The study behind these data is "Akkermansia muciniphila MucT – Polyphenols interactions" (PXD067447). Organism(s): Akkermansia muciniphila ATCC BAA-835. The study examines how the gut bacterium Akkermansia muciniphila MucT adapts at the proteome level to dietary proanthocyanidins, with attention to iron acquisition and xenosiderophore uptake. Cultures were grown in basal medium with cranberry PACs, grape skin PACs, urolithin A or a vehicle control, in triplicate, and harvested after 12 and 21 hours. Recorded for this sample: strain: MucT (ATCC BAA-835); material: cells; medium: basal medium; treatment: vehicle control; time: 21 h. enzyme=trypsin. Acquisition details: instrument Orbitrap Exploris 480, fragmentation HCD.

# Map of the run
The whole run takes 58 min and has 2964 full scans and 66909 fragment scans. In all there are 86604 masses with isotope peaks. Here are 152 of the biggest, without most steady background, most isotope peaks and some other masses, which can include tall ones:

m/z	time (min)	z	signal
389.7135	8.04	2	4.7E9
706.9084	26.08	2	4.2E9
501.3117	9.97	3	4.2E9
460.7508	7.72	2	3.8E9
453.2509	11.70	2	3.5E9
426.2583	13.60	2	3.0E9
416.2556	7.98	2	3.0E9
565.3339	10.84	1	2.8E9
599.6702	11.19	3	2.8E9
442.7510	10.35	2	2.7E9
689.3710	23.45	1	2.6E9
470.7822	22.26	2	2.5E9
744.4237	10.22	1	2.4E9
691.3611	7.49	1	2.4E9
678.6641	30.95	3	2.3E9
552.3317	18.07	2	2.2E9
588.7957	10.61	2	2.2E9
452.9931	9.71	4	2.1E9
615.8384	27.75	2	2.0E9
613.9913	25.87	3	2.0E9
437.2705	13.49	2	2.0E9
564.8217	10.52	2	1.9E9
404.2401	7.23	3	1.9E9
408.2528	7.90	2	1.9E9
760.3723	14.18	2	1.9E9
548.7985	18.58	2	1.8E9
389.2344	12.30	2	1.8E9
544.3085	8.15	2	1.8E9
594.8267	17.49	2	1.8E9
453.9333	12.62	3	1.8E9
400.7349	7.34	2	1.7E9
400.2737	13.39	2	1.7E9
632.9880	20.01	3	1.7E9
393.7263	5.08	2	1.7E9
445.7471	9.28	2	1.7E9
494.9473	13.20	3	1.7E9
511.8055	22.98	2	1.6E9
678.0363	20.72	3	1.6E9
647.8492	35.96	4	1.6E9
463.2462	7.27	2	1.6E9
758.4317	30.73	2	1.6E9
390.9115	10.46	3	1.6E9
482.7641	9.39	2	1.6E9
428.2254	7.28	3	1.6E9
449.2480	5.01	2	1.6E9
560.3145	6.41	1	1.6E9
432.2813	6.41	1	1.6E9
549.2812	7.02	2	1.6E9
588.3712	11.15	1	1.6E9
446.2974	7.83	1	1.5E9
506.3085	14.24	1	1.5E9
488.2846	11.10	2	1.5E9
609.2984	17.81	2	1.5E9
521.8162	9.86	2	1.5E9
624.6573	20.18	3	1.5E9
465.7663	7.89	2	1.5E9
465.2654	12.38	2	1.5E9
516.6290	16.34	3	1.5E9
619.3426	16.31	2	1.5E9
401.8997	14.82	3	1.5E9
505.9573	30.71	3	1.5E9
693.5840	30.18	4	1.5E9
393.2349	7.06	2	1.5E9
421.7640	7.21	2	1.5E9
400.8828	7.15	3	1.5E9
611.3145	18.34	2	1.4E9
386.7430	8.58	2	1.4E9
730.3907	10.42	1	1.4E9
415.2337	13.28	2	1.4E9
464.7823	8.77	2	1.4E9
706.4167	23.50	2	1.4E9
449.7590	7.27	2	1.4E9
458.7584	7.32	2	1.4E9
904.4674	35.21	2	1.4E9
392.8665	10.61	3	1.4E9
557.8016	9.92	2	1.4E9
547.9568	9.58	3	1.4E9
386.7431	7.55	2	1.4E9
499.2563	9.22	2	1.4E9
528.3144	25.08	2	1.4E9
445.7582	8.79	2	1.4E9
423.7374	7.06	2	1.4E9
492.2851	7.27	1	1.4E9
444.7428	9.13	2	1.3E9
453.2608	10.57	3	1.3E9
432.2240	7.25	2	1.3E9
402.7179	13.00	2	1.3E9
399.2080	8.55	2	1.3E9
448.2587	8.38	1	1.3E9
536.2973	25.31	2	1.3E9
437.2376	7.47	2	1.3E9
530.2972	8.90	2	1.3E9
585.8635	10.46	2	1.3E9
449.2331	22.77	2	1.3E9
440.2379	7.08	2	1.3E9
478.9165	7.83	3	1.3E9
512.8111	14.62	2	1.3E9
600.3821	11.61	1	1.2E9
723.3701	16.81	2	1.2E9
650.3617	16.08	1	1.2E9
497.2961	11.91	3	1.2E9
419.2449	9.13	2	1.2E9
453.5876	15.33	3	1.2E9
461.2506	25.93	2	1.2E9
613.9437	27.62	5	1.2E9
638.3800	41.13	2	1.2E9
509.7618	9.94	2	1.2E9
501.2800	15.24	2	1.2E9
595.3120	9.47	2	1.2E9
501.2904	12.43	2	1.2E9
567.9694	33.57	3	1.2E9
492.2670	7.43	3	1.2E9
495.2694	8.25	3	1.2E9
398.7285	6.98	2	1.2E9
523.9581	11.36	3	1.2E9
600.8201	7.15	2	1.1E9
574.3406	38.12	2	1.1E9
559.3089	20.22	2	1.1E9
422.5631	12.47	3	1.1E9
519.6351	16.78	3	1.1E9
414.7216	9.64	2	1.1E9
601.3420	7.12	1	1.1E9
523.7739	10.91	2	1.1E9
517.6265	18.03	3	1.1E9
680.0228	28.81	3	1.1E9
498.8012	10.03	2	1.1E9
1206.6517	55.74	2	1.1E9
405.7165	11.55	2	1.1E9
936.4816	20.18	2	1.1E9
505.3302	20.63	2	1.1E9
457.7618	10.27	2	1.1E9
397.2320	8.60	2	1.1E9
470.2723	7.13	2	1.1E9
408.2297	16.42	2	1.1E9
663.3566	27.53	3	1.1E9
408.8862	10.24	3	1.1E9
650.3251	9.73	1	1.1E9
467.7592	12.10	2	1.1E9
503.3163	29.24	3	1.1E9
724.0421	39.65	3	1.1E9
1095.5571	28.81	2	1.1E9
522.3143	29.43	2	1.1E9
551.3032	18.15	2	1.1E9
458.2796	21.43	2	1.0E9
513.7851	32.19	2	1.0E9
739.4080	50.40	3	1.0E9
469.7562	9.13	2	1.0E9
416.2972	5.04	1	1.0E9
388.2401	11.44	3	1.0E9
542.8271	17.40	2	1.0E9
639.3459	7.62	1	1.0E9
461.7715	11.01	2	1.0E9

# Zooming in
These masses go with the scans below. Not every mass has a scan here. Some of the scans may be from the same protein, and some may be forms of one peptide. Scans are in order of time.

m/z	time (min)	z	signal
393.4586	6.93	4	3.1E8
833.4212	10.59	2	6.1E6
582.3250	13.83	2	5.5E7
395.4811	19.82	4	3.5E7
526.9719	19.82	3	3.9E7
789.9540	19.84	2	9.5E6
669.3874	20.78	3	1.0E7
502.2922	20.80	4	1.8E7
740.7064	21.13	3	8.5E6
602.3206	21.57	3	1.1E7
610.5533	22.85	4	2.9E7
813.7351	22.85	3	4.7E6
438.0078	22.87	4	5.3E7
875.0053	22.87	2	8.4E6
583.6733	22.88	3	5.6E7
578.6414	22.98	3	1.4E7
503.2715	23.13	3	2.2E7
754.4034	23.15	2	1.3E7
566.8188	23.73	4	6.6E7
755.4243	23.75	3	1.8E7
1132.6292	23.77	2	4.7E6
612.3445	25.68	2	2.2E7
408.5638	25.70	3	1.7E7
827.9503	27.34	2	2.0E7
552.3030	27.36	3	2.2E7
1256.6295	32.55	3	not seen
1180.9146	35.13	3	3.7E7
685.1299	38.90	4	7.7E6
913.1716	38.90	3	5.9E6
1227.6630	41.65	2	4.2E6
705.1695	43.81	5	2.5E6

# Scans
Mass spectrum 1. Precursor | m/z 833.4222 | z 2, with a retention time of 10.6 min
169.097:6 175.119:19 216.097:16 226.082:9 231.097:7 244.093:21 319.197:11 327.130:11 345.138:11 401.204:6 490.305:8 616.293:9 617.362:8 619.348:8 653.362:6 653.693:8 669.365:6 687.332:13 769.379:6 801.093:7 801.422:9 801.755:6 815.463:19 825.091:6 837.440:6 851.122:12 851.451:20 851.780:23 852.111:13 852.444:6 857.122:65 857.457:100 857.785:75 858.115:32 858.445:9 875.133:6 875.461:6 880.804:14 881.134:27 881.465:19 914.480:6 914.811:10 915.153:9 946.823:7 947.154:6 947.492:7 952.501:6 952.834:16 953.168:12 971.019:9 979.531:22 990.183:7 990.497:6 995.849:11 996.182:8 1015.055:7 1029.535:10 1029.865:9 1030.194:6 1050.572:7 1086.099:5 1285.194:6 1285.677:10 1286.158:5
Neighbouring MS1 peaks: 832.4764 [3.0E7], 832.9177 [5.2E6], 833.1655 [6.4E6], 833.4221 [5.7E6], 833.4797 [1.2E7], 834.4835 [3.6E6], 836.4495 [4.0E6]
Putative peptide: TENVPRALNDAYFR (0.60); something unlisted (0.40)
Assigned peaks:
- 175.119: y1
- 231.097: b2
- 327.130: b3-H2O
- 345.138: b3

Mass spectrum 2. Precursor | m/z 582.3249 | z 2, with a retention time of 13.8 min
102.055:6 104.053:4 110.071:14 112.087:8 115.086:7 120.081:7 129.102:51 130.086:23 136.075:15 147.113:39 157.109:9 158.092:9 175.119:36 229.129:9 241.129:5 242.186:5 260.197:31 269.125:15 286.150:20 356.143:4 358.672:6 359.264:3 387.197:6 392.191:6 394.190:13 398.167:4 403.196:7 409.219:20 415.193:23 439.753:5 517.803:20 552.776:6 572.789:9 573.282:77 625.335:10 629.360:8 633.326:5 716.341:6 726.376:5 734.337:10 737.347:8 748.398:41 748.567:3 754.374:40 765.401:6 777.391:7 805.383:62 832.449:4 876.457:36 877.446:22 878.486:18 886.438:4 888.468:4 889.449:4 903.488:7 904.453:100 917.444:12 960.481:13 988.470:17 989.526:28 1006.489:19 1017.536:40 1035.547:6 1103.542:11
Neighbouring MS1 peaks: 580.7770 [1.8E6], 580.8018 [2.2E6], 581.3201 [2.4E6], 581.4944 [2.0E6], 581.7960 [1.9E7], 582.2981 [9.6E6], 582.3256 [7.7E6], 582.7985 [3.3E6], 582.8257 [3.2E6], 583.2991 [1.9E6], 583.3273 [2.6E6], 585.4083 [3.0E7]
Putative peptide: ERPYSTAVLK (0.99)
Assigned peaks:
- 102.055: a1
- 112.087: imm. R-NH3
- 129.102: y1-H2O
- 130.086: y1-NH3
- 136.075: imm. Y
- 147.113: y1
- 242.186: y2-H2O
- 260.197: y2
- 269.125: b2-NH3
- 286.150: b2
- 358.672: b6-H2O^2
- 359.264: y3
- 394.190: b7-H2O^2
- 403.196: b7^2
- 439.753: y8^2
- 517.803: y9^2
- 716.341: b6-H2O
- 777.391: a7
- 805.383: b7
- 876.457: a8
- 886.438: b8-H2O
- 904.453: b8
- 1017.536: b9
Another precursor seems to contribute: REEPLEYAR [z=2] - y1 175.119, y3 409.219, b3 415.193, y6 748.398, b6 754.374, y7 877.446, b8 988.470, y8 1006.489

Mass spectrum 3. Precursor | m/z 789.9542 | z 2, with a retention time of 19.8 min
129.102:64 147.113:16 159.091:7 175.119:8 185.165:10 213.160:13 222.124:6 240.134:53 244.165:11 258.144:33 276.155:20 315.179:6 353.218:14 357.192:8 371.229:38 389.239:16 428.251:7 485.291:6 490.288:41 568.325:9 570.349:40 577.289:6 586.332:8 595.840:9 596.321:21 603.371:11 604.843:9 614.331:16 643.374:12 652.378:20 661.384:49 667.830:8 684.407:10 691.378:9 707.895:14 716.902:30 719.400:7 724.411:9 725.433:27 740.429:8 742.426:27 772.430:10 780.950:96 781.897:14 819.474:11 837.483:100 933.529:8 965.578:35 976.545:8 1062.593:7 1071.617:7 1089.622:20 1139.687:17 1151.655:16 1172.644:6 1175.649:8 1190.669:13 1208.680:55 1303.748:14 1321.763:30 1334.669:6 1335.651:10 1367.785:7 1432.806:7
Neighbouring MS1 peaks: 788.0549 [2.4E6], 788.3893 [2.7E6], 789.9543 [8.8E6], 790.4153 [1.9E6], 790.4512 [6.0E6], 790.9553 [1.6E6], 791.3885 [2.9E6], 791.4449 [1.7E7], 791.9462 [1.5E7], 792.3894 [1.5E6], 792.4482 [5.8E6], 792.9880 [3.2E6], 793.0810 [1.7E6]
Putative peptide: EKLGWKPHITLEK (0.99)
Assigned peaks:
- 129.102: y1-H2O
- 147.113: y1
- 159.091: imm. W
- 240.134: b2-H2O
- 258.144: b2
- 276.155: y2
- 315.179: internal-WK
- 353.218: b3-H2O
- 357.192: internal-LGW
- 371.229: b3
- 389.239: y3
- 428.251: b4
- 485.291: internal-KLGW
- 490.288: y4
- 586.332: a5
- 595.840: b10^2
- 596.321: b5-H2O
- 603.371: y5
- 604.843: y10^2
- 614.331: b5
- 643.374: b11-H2O^2
- 652.378: b11^2
- 661.384: y11^2
- 691.378: internal-PHITLE
- 707.895: b12-H2O^2
- 716.902: b12^2
- 724.411: b6-H2O
- 725.433: y12^2
- 740.429: y6
- 742.426: b6
- 780.950: p-H2O^2
- 819.474: y7-H2O
- 837.483: y7
- 965.578: y8
- 976.545: b8
- 1071.617: b9-H2O
- 1089.622: b9
- 1151.655: y9
- 1190.669: b10
- 1208.680: y10
- 1303.748: b11
- 1321.763: y11
- 1432.806: b12

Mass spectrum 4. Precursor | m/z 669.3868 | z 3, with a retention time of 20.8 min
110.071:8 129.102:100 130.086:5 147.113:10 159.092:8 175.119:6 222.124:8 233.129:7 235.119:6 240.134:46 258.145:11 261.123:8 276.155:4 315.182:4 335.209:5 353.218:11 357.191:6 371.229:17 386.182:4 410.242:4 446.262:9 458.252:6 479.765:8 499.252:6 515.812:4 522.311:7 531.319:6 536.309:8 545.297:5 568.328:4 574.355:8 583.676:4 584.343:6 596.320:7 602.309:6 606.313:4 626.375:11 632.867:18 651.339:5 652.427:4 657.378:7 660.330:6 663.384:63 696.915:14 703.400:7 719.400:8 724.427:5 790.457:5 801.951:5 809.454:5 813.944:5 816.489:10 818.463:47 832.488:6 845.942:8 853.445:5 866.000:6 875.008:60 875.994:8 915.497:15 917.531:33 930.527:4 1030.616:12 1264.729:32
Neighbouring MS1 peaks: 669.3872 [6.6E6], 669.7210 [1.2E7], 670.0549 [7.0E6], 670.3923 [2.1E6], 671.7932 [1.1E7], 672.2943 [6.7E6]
Relative to scan 3, the neutral mass is about 427.24 Da heavier. The peaks in common include that scan's b2, b3, y1 and y2. Shifted by that mass, divided by the ion's charge: scan 3's b10^2 to 809.454 (b14^2 here), b11^2 to 866.000 (b15^2 here), b12^2 to 930.527 (b16^2 here), y3 to 816.489 (y7 here), y4 to 917.531 (y8 here).
Putative peptide: EKLGWKPHITLEKGLEK (0.99)
Assigned peaks:
- 110.071: imm. H
- 129.102: y1-H2O
- 130.086: y1-NH3
- 147.113: y1
- 159.092: imm. W
- 235.119: internal-PH
- 240.134: b2-H2O
- 258.145: b2
- 276.155: y2
- 315.182: internal-WK
- 353.218: b3-H2O
- 357.191: internal-LGW
- 371.229: b3
- 410.242: b4-H2O
- 446.262: y4
- 479.765: b8-H2O^2
- 515.812: y9^2
- 536.309: b9-H2O^2
- 574.355: y5
- 583.676: y15^3
- 584.343: y10^2
- 596.320: b5-H2O
- 626.375: y16^3
- 632.867: y11^2
- 663.384: p-H2O^3
- 696.915: y12^2
- 703.400: y6
- 809.454: b14^2
- 816.489: y7
- 818.463: y14^2
- 866.000: b15^2
- 875.008: y15^2
- 917.531: y8
- 930.527: b16^2
- 1030.616: y9
- 1264.729: y11

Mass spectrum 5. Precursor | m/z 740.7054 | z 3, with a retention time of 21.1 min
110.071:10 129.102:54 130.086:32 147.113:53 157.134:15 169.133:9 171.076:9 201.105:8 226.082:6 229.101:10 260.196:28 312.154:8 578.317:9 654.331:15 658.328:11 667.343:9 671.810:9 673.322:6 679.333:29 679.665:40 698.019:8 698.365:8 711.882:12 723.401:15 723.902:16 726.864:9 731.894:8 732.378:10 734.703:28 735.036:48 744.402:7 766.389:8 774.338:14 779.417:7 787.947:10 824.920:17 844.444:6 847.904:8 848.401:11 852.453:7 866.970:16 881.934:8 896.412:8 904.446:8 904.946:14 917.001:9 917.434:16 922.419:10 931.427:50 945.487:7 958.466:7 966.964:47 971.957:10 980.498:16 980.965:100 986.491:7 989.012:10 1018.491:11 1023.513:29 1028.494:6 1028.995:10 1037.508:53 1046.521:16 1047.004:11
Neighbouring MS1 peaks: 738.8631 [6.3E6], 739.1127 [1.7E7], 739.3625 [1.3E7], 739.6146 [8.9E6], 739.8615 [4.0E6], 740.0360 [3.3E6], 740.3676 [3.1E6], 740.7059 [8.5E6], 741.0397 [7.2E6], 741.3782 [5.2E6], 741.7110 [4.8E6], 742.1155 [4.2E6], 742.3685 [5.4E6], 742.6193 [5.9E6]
Relative to scan 2, the neutral mass is about 1056.46 Da heavier. The peaks in common include that scan's y1 and y2. Shifted by that mass, divided by the ion's charge: scan 2's b7^2 to 931.427 (b16^2 here).
Putative peptide: ENSWEAPSRERPYSTAVLK (0.90)
Assigned peaks:
- 129.102: y1-H2O
- 130.086: y1-NH3
- 147.113: y1
- 226.082: b2-H2O
- 260.196: y2
- 671.810: b11^2
- 734.703: p-H2O^3
- 735.036: p-NH3^3
- 779.417: y14-NH3^2
- 787.947: y14^2
- 852.453: y15^2
- 922.419: b16-H2O^2
- 931.427: b16^2
- 945.487: y16^2
- 971.957: b17-H2O^2
- 980.498: y17-NH3^2
- 980.965: b17^2
- 989.012: y17^2
- 1028.494: b18-H2O^2
- 1028.995: b18-NH3^2
- 1037.508: b18^2

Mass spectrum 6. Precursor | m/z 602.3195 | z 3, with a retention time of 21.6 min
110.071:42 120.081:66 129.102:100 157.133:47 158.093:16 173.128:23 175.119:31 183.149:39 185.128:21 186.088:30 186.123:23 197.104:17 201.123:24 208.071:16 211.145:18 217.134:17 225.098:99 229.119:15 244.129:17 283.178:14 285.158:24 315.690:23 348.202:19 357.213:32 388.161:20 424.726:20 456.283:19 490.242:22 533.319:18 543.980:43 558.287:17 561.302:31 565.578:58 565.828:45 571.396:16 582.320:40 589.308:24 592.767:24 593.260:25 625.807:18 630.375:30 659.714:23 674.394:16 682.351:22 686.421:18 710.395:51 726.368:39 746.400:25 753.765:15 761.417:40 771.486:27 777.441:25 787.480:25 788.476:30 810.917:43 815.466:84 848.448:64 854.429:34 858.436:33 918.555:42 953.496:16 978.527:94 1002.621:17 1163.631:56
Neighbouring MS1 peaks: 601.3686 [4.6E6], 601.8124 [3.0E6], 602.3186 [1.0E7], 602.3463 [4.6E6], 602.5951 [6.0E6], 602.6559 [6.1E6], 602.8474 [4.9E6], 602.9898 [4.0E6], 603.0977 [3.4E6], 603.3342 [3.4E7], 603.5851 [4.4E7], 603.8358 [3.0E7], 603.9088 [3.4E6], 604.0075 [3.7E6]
Putative peptide: ALEKLC[Propionamide]EVSSLEKER (0.75); something unlisted (0.25)
Assigned peaks:
- 157.133: a2
- 158.093: y1-NH3
- 175.119: y1
- 185.128: b2
- 424.726: y7^2
- 561.302: y4
- 625.807: y10^2
- 674.394: y5
- 682.351: y11^2
- 746.400: y12^2
- 761.417: y6
- 810.917: y13^2
- 848.448: y7
- 858.436: b7

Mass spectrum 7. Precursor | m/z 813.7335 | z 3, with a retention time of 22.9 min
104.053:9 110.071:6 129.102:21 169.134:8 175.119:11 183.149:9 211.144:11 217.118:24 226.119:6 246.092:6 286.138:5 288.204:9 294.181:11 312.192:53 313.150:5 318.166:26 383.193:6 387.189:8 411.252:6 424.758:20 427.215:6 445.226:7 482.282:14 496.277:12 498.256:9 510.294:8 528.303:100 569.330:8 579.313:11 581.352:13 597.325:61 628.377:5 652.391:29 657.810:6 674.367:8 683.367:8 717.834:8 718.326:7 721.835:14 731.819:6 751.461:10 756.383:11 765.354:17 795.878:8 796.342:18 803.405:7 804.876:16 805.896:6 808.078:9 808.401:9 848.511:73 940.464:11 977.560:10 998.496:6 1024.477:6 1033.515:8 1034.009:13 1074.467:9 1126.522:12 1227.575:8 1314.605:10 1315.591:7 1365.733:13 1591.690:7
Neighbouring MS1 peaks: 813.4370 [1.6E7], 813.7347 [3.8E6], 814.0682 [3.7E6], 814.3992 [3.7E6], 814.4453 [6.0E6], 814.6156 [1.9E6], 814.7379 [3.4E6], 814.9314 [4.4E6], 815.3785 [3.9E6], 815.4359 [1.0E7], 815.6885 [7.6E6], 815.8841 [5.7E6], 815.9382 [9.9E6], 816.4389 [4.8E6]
Putative peptide: MNKAFEEHSPSGFEPVAVAVHR (0.99)
Assigned peaks:
- 104.053: imm. M
- 110.071: imm. H
- 175.119: y1
- 246.092: b2
- 411.252: y3
- 424.758: y8^2
- 427.215: b4-H2O
- 445.226: b4
- 482.282: y4
- 581.352: y5
- 652.391: y6
- 674.367: y13-H2O^2
- 683.367: y13^2
- 731.819: b13^2
- 751.461: y7
- 796.342: b14^2
- 848.511: y8
- 977.560: y9
- 1033.515: y19^2
- 1034.009: y19^2 isotope
- 1074.467: b9
- 1315.591: b12
- 1365.733: y13
- 1591.690: b14

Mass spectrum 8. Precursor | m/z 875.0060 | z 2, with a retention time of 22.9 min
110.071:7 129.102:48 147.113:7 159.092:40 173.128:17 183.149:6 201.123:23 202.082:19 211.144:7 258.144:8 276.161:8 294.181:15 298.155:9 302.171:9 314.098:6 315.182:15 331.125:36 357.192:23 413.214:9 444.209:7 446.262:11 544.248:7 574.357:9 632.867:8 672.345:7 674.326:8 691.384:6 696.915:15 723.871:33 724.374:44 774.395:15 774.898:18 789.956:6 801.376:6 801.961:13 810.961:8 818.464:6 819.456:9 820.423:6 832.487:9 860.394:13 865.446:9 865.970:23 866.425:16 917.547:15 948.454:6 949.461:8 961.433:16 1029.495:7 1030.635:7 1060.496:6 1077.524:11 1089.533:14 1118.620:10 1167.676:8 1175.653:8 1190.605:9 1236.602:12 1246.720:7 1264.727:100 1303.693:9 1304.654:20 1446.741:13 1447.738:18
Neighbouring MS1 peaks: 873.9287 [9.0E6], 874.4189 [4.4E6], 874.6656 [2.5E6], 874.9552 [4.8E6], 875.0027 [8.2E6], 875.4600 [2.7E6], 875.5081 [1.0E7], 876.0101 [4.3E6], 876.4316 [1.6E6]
Against scan 4, the neutral mass is about 257.14 Da lighter. Recurring here: scan 4's y1, y4, y5, y11, y11^2, y12^2 and y14^2. Shifted by that mass, divided by the ion's charge: scan 4's b16^2 to 801.961 (b14^2 here).
Putative peptide: LGWKPHITLEKGLEK (0.99)
Assigned peaks:
- 110.071: imm. H
- 129.102: y1-H2O
- 147.113: y1
- 159.092: imm. W
- 258.144: y2-H2O
- 357.192: b3
- 446.262: y4
- 574.357: y5
- 632.867: y11^2
- 696.915: y12^2
- 789.956: y13^2
- 801.961: b14^2
- 818.464: y14^2
- 832.487: b7
- 1167.676: y10
- 1175.653: b10
- 1246.720: y11-H2O
- 1264.727: y11

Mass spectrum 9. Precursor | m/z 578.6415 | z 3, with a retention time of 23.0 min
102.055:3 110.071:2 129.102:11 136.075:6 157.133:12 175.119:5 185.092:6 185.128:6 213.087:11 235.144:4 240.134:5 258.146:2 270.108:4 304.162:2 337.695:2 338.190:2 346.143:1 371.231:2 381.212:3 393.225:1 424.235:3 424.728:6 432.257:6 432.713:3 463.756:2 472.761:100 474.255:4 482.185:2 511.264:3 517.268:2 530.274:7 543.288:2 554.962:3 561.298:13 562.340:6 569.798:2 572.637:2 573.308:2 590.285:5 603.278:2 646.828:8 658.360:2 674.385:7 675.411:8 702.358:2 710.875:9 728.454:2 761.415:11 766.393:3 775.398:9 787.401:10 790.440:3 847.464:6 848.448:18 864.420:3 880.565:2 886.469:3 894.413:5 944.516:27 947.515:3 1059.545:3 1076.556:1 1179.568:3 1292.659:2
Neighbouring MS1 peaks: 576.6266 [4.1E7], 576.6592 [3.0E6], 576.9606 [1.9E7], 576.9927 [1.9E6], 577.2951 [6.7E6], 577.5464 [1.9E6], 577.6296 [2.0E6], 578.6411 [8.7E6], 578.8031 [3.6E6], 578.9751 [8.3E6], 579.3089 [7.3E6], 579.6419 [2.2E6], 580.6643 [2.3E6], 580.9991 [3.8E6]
Putative peptide: ALEKLCEVSSLEKER (0.99)
Assigned peaks:
- 102.055: imm. E
- 157.133: a2
- 175.119: y1
- 185.128: b2
- 240.134: internal-EK-H2O
- 258.146: internal-EK
- 304.162: y2
- 337.695: y5^2
- 346.143: internal-LCE
- 371.231: internal-LEK
- 381.212: y6^2
- 424.728: y7^2
- 432.257: y3
- 474.255: y12^3
- 517.268: y13^3
- 530.274: y9-NH3^2
- 543.288: y4-H2O
- 554.962: y14^3
- 561.298: y4
- 572.637: p-H2O^3
- 590.285: y10^2
- 646.828: y11^2
- 658.360: b6
- 674.385: y5
- 702.358: y12-NH3^2
- 710.875: y12^2
- 761.415: y6
- 766.393: y13-H2O^2
- 775.398: y13^2
- 787.401: b7
- 848.448: y7
- 886.469: b8
- 947.515: y8
- 1076.556: y9
- 1179.568: y10
- 1292.659: y11

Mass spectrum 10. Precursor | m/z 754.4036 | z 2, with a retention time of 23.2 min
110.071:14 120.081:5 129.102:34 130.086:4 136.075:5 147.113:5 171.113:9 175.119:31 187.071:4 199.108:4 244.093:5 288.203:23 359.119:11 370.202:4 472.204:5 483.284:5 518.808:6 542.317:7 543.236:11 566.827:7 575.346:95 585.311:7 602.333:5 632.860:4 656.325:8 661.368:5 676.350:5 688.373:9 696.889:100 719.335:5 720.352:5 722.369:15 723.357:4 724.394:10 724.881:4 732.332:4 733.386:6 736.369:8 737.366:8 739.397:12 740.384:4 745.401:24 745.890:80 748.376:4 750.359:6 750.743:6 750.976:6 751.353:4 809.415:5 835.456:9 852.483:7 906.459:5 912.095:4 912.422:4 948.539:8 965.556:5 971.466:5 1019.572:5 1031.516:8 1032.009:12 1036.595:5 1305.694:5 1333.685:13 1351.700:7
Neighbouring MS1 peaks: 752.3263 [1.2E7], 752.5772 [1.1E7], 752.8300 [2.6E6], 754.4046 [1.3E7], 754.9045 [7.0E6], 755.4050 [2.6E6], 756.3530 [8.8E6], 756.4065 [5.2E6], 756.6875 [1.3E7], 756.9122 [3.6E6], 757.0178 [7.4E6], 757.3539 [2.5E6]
Putative peptide: DAGDLALLHAARER (0.99)
Assigned peaks:
- 110.071: imm. H
- 175.119: y1
- 187.071: b2
- 244.093: b3
- 359.119: b4
- 472.204: b5
- 483.284: y8^2
- 518.808: y9^2
- 543.236: b6
- 566.827: y10-NH3^2
- 575.346: y10^2
- 585.311: y5-NH3
- 602.333: y5
- 632.860: y11^2
- 656.325: b7
- 661.368: y12^2
- 688.373: y13-NH3^2
- 696.889: y13^2
- 722.369: y6-NH3
- 739.397: y6
- 745.401: p-H2O^2
- 745.890: p-NH3^2
- 835.456: y7-NH3
- 852.483: y7
- 906.459: b9
- 948.539: y8-NH3
- 965.556: y8
- 1019.572: y9-NH3
- 1036.595: y9
- 1305.694: a13
- 1333.685: b13

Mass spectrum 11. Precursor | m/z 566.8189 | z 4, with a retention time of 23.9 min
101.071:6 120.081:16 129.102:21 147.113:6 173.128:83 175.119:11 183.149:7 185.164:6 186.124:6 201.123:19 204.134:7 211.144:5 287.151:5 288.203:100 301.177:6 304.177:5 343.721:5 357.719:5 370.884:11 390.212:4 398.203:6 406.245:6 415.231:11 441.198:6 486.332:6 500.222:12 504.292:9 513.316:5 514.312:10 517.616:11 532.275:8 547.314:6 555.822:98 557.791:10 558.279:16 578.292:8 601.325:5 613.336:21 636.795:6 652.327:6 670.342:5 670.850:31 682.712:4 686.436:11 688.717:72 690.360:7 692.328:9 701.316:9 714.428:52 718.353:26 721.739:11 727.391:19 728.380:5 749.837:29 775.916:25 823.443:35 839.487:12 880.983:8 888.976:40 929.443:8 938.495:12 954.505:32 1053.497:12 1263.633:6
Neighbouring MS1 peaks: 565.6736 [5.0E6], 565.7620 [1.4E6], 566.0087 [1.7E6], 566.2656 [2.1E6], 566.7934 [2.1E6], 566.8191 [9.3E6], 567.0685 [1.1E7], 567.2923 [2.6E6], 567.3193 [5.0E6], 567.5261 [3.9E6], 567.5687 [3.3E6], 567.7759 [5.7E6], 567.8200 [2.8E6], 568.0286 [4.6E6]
Putative peptide: TVFRPLPLDDPTQRKPDIR (0.99)
Assigned peaks:
- 101.071: imm. Q
- 120.081: imm. F
- 173.128: a2
- 175.119: y1
- 183.149: internal-PL-CO
- 201.123: b2
- 211.144: internal-PL
- 288.203: y2
- 301.177: b5^2
- 304.177: internal-FR
- 357.719: b6^2
- 370.884: y9^3
- 406.245: b7^2
- 441.198: internal-PLDD
- 504.292: b4
- 514.312: internal-FRPL
- 517.616: y13^3
- 547.314: y9-NH3^2
- 555.822: y9^2
- 613.336: y10^2
- 670.850: y11^2
- 686.436: a6
- 688.717: y17^3
- 714.428: b6
- 721.739: y18^3
- 727.391: y12^2
- 775.916: y13^2
- 880.983: y15^2

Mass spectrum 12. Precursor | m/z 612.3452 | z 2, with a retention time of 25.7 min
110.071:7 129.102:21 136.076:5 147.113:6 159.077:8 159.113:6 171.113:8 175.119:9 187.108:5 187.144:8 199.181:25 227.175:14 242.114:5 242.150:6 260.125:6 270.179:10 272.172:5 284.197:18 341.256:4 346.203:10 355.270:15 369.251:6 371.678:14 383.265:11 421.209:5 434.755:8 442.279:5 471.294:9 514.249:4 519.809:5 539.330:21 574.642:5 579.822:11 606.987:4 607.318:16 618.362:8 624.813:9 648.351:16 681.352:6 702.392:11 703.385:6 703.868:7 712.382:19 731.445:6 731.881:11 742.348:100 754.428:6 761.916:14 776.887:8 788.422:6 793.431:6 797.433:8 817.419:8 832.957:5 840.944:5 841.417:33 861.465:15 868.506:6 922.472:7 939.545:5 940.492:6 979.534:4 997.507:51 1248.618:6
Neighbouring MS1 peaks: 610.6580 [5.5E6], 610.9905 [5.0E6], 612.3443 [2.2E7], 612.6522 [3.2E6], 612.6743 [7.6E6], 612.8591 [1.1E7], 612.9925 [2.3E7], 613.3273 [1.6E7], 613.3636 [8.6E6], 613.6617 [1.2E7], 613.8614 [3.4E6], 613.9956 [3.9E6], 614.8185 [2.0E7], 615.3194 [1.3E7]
Putative peptide: LLGVVPMHAMR (0.90)
Assigned peaks:
- 110.071: imm. H
- 171.113: internal-LG
- 175.119: y1
- 199.181: a2
- 227.175: b2
- 270.179: internal-LGV
- 284.197: b3
- 355.270: a4
- 369.251: internal-LGVV
- 371.678: y6^2
- 383.265: b4
- 421.209: y7^2
- 742.348: y6
- 841.417: y7
- 940.492: y8
- 997.507: y9
Another precursor seems to contribute: SVVAHIFPQVK [z=2] - y1 147.113, b2 187.108, y4 471.294, y5 618.362, y6 731.445, b7 754.428, y7 868.506, y8 939.545, b9 979.534

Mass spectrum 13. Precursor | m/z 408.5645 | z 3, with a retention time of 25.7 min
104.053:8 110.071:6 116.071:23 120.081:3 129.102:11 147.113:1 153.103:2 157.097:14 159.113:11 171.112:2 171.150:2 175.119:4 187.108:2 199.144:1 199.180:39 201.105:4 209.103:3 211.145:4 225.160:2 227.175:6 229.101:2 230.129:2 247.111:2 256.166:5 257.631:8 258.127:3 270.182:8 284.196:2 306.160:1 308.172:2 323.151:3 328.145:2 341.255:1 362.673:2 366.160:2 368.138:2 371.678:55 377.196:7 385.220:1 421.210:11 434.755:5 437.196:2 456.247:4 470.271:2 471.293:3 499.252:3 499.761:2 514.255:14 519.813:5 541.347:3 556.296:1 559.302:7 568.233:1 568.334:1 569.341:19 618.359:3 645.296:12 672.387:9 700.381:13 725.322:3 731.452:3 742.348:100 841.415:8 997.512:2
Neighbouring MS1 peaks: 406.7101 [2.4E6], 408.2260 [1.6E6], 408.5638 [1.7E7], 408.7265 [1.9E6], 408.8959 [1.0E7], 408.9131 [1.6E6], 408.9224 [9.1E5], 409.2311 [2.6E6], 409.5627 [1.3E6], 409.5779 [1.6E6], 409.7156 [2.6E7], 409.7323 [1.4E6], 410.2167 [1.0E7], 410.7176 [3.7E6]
The same neutral mass as scan 12, at another charge and at about the same time. The peaks in common include scan 12's b2, b3, y1, y6, y6^2, y7, y7^2 and y9.
Putative peptide: LLGVVPMHAMR (0.99)
Assigned peaks:
- 104.053: imm. M
- 110.071: imm. H
- 129.102: internal-GV-CO
- 157.097: internal-GV
- 171.112: internal-LG
- 171.150: internal-VV-CO
- 175.119: y1
- 199.144: internal-VV
- 199.180: a2
- 201.105: internal-PM-CO
- 209.103: internal-HA
- 227.175: b2
- 229.101: internal-PM
- 256.166: internal-GVV
- 257.631: y4^2
- 270.182: internal-LGV
- 284.196: b3
- 306.160: y2
- 323.151: y5^2
- 366.160: internal-PMH
- 371.678: y6^2
- 377.196: y3
- 421.210: y7^2
- 437.196: internal-PMHA
- 499.252: y9^2
- 514.255: y4
- 568.233: internal-PMHAM
- 645.296: y5
- 725.322: y6-NH3
- 742.348: y6
- 841.415: y7
- 997.512: y9

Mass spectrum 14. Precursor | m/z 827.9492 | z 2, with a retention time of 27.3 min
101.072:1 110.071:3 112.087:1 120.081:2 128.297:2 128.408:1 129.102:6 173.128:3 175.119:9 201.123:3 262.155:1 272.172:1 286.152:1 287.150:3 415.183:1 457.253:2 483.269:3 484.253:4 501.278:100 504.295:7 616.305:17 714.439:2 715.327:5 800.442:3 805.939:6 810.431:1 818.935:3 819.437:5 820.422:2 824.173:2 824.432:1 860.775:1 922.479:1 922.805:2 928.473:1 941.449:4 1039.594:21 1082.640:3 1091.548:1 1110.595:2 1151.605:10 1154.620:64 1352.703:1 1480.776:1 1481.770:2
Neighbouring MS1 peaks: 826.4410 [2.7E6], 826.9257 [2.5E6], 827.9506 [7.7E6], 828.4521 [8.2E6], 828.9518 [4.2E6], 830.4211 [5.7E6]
Compared with scan 11, this peptide measures about 609.36 Da lighter. Recurring here: that scan's b2, b4 and y1.
Putative peptide: TVFRPLPLDDPTQR (0.99)
Assigned peaks:
- 101.072: imm. Q
- 112.087: imm. R-NH3
- 120.081: imm. F
- 173.128: a2
- 175.119: y1
- 201.123: b2
- 286.152: y2-NH3
- 483.269: y4-H2O
- 484.253: y4-NH3
- 501.278: y4
- 504.295: b4
- 616.305: y5
- 819.437: p-NH3^2
- 1039.594: b9
- 1151.605: y10
- 1154.620: b10
- 1480.776: b13
- 1481.770: b13 isotope

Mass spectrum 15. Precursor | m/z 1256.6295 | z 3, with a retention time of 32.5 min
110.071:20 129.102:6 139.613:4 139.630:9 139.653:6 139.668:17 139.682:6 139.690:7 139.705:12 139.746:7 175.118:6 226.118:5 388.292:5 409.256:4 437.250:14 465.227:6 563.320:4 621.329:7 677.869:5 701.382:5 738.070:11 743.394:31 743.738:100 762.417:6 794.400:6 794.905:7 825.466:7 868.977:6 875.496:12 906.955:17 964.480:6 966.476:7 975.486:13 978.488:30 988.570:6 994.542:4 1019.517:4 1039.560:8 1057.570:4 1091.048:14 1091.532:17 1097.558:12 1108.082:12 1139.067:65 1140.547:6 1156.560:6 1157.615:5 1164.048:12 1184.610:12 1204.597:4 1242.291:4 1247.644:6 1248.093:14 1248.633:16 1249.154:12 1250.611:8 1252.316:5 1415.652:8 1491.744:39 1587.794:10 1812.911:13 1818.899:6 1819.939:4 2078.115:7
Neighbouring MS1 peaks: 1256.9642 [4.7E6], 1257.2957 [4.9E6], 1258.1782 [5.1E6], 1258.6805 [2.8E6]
Putative peptide: ARILQASTSEVYGDPMVHPQPETYWGNVNPVGVR (0.60); something unlisted (0.40)
Assigned peaks:
- 110.071: imm. H
- 175.118: y1
- 465.227: internal-PMVH
- 794.400: y14^2
- 794.905: b15^2
- 906.955: y16^2
- 966.476: y17-H2O^2
- 975.486: y17^2
- 978.488: b18^2
- 1039.560: b10-H2O
- 1057.570: b10
- 1091.048: b20^2
- 1139.067: y20^2
- 1250.611: p-H2O^3
- 1491.744: b14
- 1587.794: y14
- 1812.911: y16
- 1818.899: b17

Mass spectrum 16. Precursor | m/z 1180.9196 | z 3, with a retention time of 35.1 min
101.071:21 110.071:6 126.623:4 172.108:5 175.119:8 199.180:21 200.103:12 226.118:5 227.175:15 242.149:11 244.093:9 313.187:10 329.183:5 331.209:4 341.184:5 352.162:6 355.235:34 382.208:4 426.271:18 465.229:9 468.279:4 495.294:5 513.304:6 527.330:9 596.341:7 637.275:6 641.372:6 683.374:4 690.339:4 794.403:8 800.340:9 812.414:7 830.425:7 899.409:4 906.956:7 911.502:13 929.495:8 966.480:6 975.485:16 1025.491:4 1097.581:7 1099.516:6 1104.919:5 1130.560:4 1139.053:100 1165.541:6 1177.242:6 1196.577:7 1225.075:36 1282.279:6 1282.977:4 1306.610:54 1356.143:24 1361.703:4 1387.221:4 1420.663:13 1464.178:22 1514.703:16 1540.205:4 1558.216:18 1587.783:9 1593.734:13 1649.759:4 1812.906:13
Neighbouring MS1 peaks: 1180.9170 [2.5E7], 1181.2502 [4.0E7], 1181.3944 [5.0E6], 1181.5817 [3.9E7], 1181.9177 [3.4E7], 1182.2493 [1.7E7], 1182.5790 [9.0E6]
Putative peptide: ILQASTSEVYGDPMVHPQPETYWGNVNPVGVR (0.99)
Assigned peaks:
- 101.071: imm. Q
- 110.071: imm. H
- 172.108: internal-QA-CO
- 175.119: y1
- 199.180: a2
- 200.103: internal-QA
- 226.118: internal-PQ
- 227.175: b2
- 242.149: internal-LQ
- 313.187: internal-LQA
- 331.209: y3
- 355.235: b3
- 426.271: b4
- 465.229: internal-PMVH
- 495.294: b5-H2O
- 513.304: b5
- 527.330: y5
- 596.341: b6-H2O
- 641.372: y6
- 683.374: b7-H2O
- 690.339: internal-PMVHPQ
- 794.403: y14^2
- 812.414: b8-H2O
- 830.425: b8
- 906.956: y16^2
- 911.502: y9
- 929.495: b9
- 966.480: y17-H2O^2
- 975.485: y17^2
- 1097.581: y10
- 1130.560: y20-NH3^2
- 1139.053: y20^2
- 1196.577: y21^2
- 1225.075: y22^2
- 1306.610: y23^2
- 1356.143: y24^2
- 1361.703: y12
- 1420.663: y25^2
- 1464.178: y26^2
- 1514.703: y27^2
- 1558.216: y28^2
- 1587.783: y14
- 1593.734: y29^2
- 1812.906: y16

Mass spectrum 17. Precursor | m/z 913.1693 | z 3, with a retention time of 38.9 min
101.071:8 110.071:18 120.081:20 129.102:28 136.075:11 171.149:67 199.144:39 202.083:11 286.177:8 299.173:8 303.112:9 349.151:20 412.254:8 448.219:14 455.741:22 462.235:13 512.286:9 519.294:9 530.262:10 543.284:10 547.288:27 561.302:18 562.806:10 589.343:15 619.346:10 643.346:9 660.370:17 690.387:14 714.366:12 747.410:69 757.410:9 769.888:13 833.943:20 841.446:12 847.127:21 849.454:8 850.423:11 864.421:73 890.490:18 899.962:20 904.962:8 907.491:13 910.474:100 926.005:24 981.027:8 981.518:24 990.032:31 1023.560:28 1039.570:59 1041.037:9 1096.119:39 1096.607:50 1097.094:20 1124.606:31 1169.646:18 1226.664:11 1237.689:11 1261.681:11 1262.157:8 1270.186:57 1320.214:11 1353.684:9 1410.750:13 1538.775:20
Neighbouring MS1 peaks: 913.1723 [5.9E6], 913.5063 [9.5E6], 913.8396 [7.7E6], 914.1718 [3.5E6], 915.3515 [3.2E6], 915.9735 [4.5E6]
Putative peptide: VVSNFIVQALKGEDITIYGTGKQTR (0.99)
Assigned peaks:
- 101.071: imm. Q
- 120.081: imm. F
- 136.075: imm. Y
- 171.149: a2
- 199.144: b2
- 202.083: internal-SN
- 286.177: b3
- 299.173: internal-VQA
- 349.151: internal-SNF
- 412.254: internal-IVQA
- 448.219: internal-VSNF
- 455.741: y8^2
- 462.235: internal-SNFI
- 512.286: y9^2
- 519.294: a5
- 530.262: b5-NH3
- 547.288: b5
- 562.806: y10^2
- 589.343: y5
- 619.346: y11^2
- 643.346: b6-NH3
- 660.370: b6
- 690.387: y6
- 747.410: y7
- 769.888: y14^2
- 833.943: y15^2
- 847.127: y23^3
- 849.454: b16-NH3^2
- 890.490: y16^2
- 907.491: p-NH3^3
- 910.474: y8
- 926.005: y17^2
- 981.027: y18-H2O^2
- 981.518: y18-NH3^2
- 990.032: y18^2
- 1023.560: y9
- 1039.570: y19^2
- 1096.119: y20^2
- 1124.606: y10
- 1169.646: y21^2
- 1226.664: y22^2
- 1237.689: y11
- 1261.681: y23-NH3^2
- 1270.186: y23^2
- 1538.775: y14

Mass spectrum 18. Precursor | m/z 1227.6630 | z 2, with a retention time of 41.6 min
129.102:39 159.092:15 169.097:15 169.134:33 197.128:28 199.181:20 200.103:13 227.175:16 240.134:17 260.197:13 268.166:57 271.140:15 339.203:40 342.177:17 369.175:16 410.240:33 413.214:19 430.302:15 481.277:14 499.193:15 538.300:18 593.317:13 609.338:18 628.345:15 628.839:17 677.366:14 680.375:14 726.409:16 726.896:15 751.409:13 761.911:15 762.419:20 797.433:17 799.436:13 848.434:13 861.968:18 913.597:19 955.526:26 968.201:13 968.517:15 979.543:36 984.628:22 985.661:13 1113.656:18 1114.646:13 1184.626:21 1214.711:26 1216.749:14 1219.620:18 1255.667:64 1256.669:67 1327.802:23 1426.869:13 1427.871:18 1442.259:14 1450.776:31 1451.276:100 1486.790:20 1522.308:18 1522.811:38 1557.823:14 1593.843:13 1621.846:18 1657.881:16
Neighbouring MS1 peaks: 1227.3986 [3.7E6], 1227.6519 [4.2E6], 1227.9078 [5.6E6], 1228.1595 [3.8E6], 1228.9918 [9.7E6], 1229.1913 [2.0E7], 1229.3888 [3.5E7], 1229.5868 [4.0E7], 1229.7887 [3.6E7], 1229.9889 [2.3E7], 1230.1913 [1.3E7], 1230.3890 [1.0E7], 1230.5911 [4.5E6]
Putative peptide: none found

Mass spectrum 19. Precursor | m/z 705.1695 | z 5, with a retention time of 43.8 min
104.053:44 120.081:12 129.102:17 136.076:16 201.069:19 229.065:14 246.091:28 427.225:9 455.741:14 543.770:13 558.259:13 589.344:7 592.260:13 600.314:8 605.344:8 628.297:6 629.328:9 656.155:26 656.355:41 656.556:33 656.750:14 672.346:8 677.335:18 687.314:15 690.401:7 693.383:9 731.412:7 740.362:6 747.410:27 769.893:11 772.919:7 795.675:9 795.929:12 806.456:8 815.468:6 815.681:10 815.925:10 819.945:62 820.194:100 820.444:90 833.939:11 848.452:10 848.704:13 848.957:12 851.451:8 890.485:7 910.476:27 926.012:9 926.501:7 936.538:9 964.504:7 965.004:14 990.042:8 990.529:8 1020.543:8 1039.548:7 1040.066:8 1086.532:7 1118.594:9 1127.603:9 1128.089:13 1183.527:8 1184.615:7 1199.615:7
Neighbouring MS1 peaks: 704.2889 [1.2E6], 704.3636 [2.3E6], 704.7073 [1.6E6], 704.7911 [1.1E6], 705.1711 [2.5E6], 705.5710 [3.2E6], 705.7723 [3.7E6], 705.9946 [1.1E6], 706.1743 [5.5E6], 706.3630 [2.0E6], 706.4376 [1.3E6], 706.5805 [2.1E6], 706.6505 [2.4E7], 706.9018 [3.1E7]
Compared with scan 17, the neutral mass is about 784.33 Da heavier. Shared peaks include scan 17's y7, y8, y8^2, y14^2, y15^2, y16^2, y17^2 and y18^2.
Putative peptide: MNPNDGRVVSNFIVQALKGEDITIYGTGKQTR (0.90)
Assigned peaks:
- 104.053: imm. M
- 120.081: imm. F
- 136.076: imm. Y
- 229.065: b2-NH3
- 246.091: b2
- 455.741: y8^2
- 589.344: y5
- 656.155: y30^5
- 656.355: y30^5 isotope
- 656.556: y30^5 2nd isotope
- 656.750: y30^5 3rd isotope
- 690.401: y6
- 693.383: y19^3
- 747.410: y7
- 769.893: y14^2
- 833.939: y15^2
- 890.485: y16^2
- 910.476: y8
- 926.012: y17^2
- 990.042: y18^2
- 1199.615: b22^2

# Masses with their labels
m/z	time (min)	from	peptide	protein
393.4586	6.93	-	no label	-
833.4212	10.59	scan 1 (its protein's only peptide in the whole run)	TENVPRALNDAYFR (uncertain)	Tetratricopeptide repeat protein (A0A2N8HDQ9), if the peptide is right (rests on one peptide)
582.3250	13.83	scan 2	ERPYSTAVLK	Cytochrome B561 (B2UPR1)
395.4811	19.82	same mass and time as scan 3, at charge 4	EKLGWKPHITLEK	UDP-glucuronate decarboxylase (B2UMI8)
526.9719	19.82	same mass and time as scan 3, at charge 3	EKLGWKPHITLEK	UDP-glucuronate decarboxylase (B2UMI8)
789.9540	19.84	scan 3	EKLGWKPHITLEK	UDP-glucuronate decarboxylase (B2UMI8)
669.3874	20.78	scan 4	EKLGWKPHITLEKGLEK	UDP-glucuronate decarboxylase (B2UMI8)
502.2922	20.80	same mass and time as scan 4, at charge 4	EKLGWKPHITLEKGLEK	UDP-glucuronate decarboxylase (B2UMI8)
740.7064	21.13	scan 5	ENSWEAPSRERPYSTAVLK	Cytochrome B561 (B2UPR1)
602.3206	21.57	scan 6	ALEKLC[Propionamide]EVSSLEKER (uncertain)	Cytochrome B561 (B2UPR1), if the peptide is right
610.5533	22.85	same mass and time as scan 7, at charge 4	MNKAFEEHSPSGFEPVAVAVHR	Cytochrome B561 (B2UPR1)
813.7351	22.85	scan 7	MNKAFEEHSPSGFEPVAVAVHR	Cytochrome B561 (B2UPR1)
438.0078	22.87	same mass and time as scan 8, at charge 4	LGWKPHITLEKGLEK	UDP-glucuronate decarboxylase (B2UMI8)
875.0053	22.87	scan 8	LGWKPHITLEKGLEK	UDP-glucuronate decarboxylase (B2UMI8)
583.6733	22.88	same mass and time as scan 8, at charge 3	LGWKPHITLEKGLEK	UDP-glucuronate decarboxylase (B2UMI8)
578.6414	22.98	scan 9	ALEKLCEVSSLEKER	Cytochrome B561 (B2UPR1)
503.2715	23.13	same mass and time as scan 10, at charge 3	DAGDLALLHAARER	Cytochrome B561 (B2UPR1)
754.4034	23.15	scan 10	DAGDLALLHAARER	Cytochrome B561 (B2UPR1)
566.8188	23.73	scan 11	TVFRPLPLDDPTQRKPDIR	UDP-glucuronate decarboxylase (B2UMI8)
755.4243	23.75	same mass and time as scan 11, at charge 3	TVFRPLPLDDPTQRKPDIR	UDP-glucuronate decarboxylase (B2UMI8)
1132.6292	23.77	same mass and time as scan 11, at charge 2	TVFRPLPLDDPTQRKPDIR	UDP-glucuronate decarboxylase (B2UMI8)
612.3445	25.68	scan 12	LLGVVPMHAMR	Cytochrome B561 (B2UPR1)
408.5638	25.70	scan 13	LLGVVPMHAMR	Cytochrome B561 (B2UPR1)
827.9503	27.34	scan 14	TVFRPLPLDDPTQR	UDP-glucuronate decarboxylase (B2UMI8)
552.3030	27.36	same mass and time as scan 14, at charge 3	TVFRPLPLDDPTQR	UDP-glucuronate decarboxylase (B2UMI8)
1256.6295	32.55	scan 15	ARILQASTSEVYGDPMVHPQPETYWGNVNPVGVR (uncertain)	UDP-glucuronate decarboxylase (B2UMI8), if the peptide is right
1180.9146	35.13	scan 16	ILQASTSEVYGDPMVHPQPETYWGNVNPVGVR	UDP-glucuronate decarboxylase (B2UMI8)
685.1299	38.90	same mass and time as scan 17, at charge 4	VVSNFIVQALKGEDITIYGTGKQTR	UDP-glucuronate decarboxylase (B2UMI8)
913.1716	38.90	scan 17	VVSNFIVQALKGEDITIYGTGKQTR	UDP-glucuronate decarboxylase (B2UMI8)
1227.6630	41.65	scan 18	no label	-
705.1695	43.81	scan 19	MNPNDGRVVSNFIVQALKGEDITIYGTGKQTR	UDP-glucuronate decarboxylase (B2UMI8)

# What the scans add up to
- Scans 2, 5, 7, 9, 10, 12 and 13: 6 peptides of Cytochrome B561 (Amuc_2130, B2UPR1). These scans cover residues 43-56, 66-84, 103-139 and 146-156 of its 390 residues. Scan 6 may belong here too.
- Scans 3, 4, 8, 11, 14, 16, 17 and 19: 8 peptides of UDP-glucuronate decarboxylase (Amuc_1726, B2UMI8). These scans cover residues 111-142, 180-211, 263-281 and 285-301 of its 310 residues. Scan 15 may belong here too.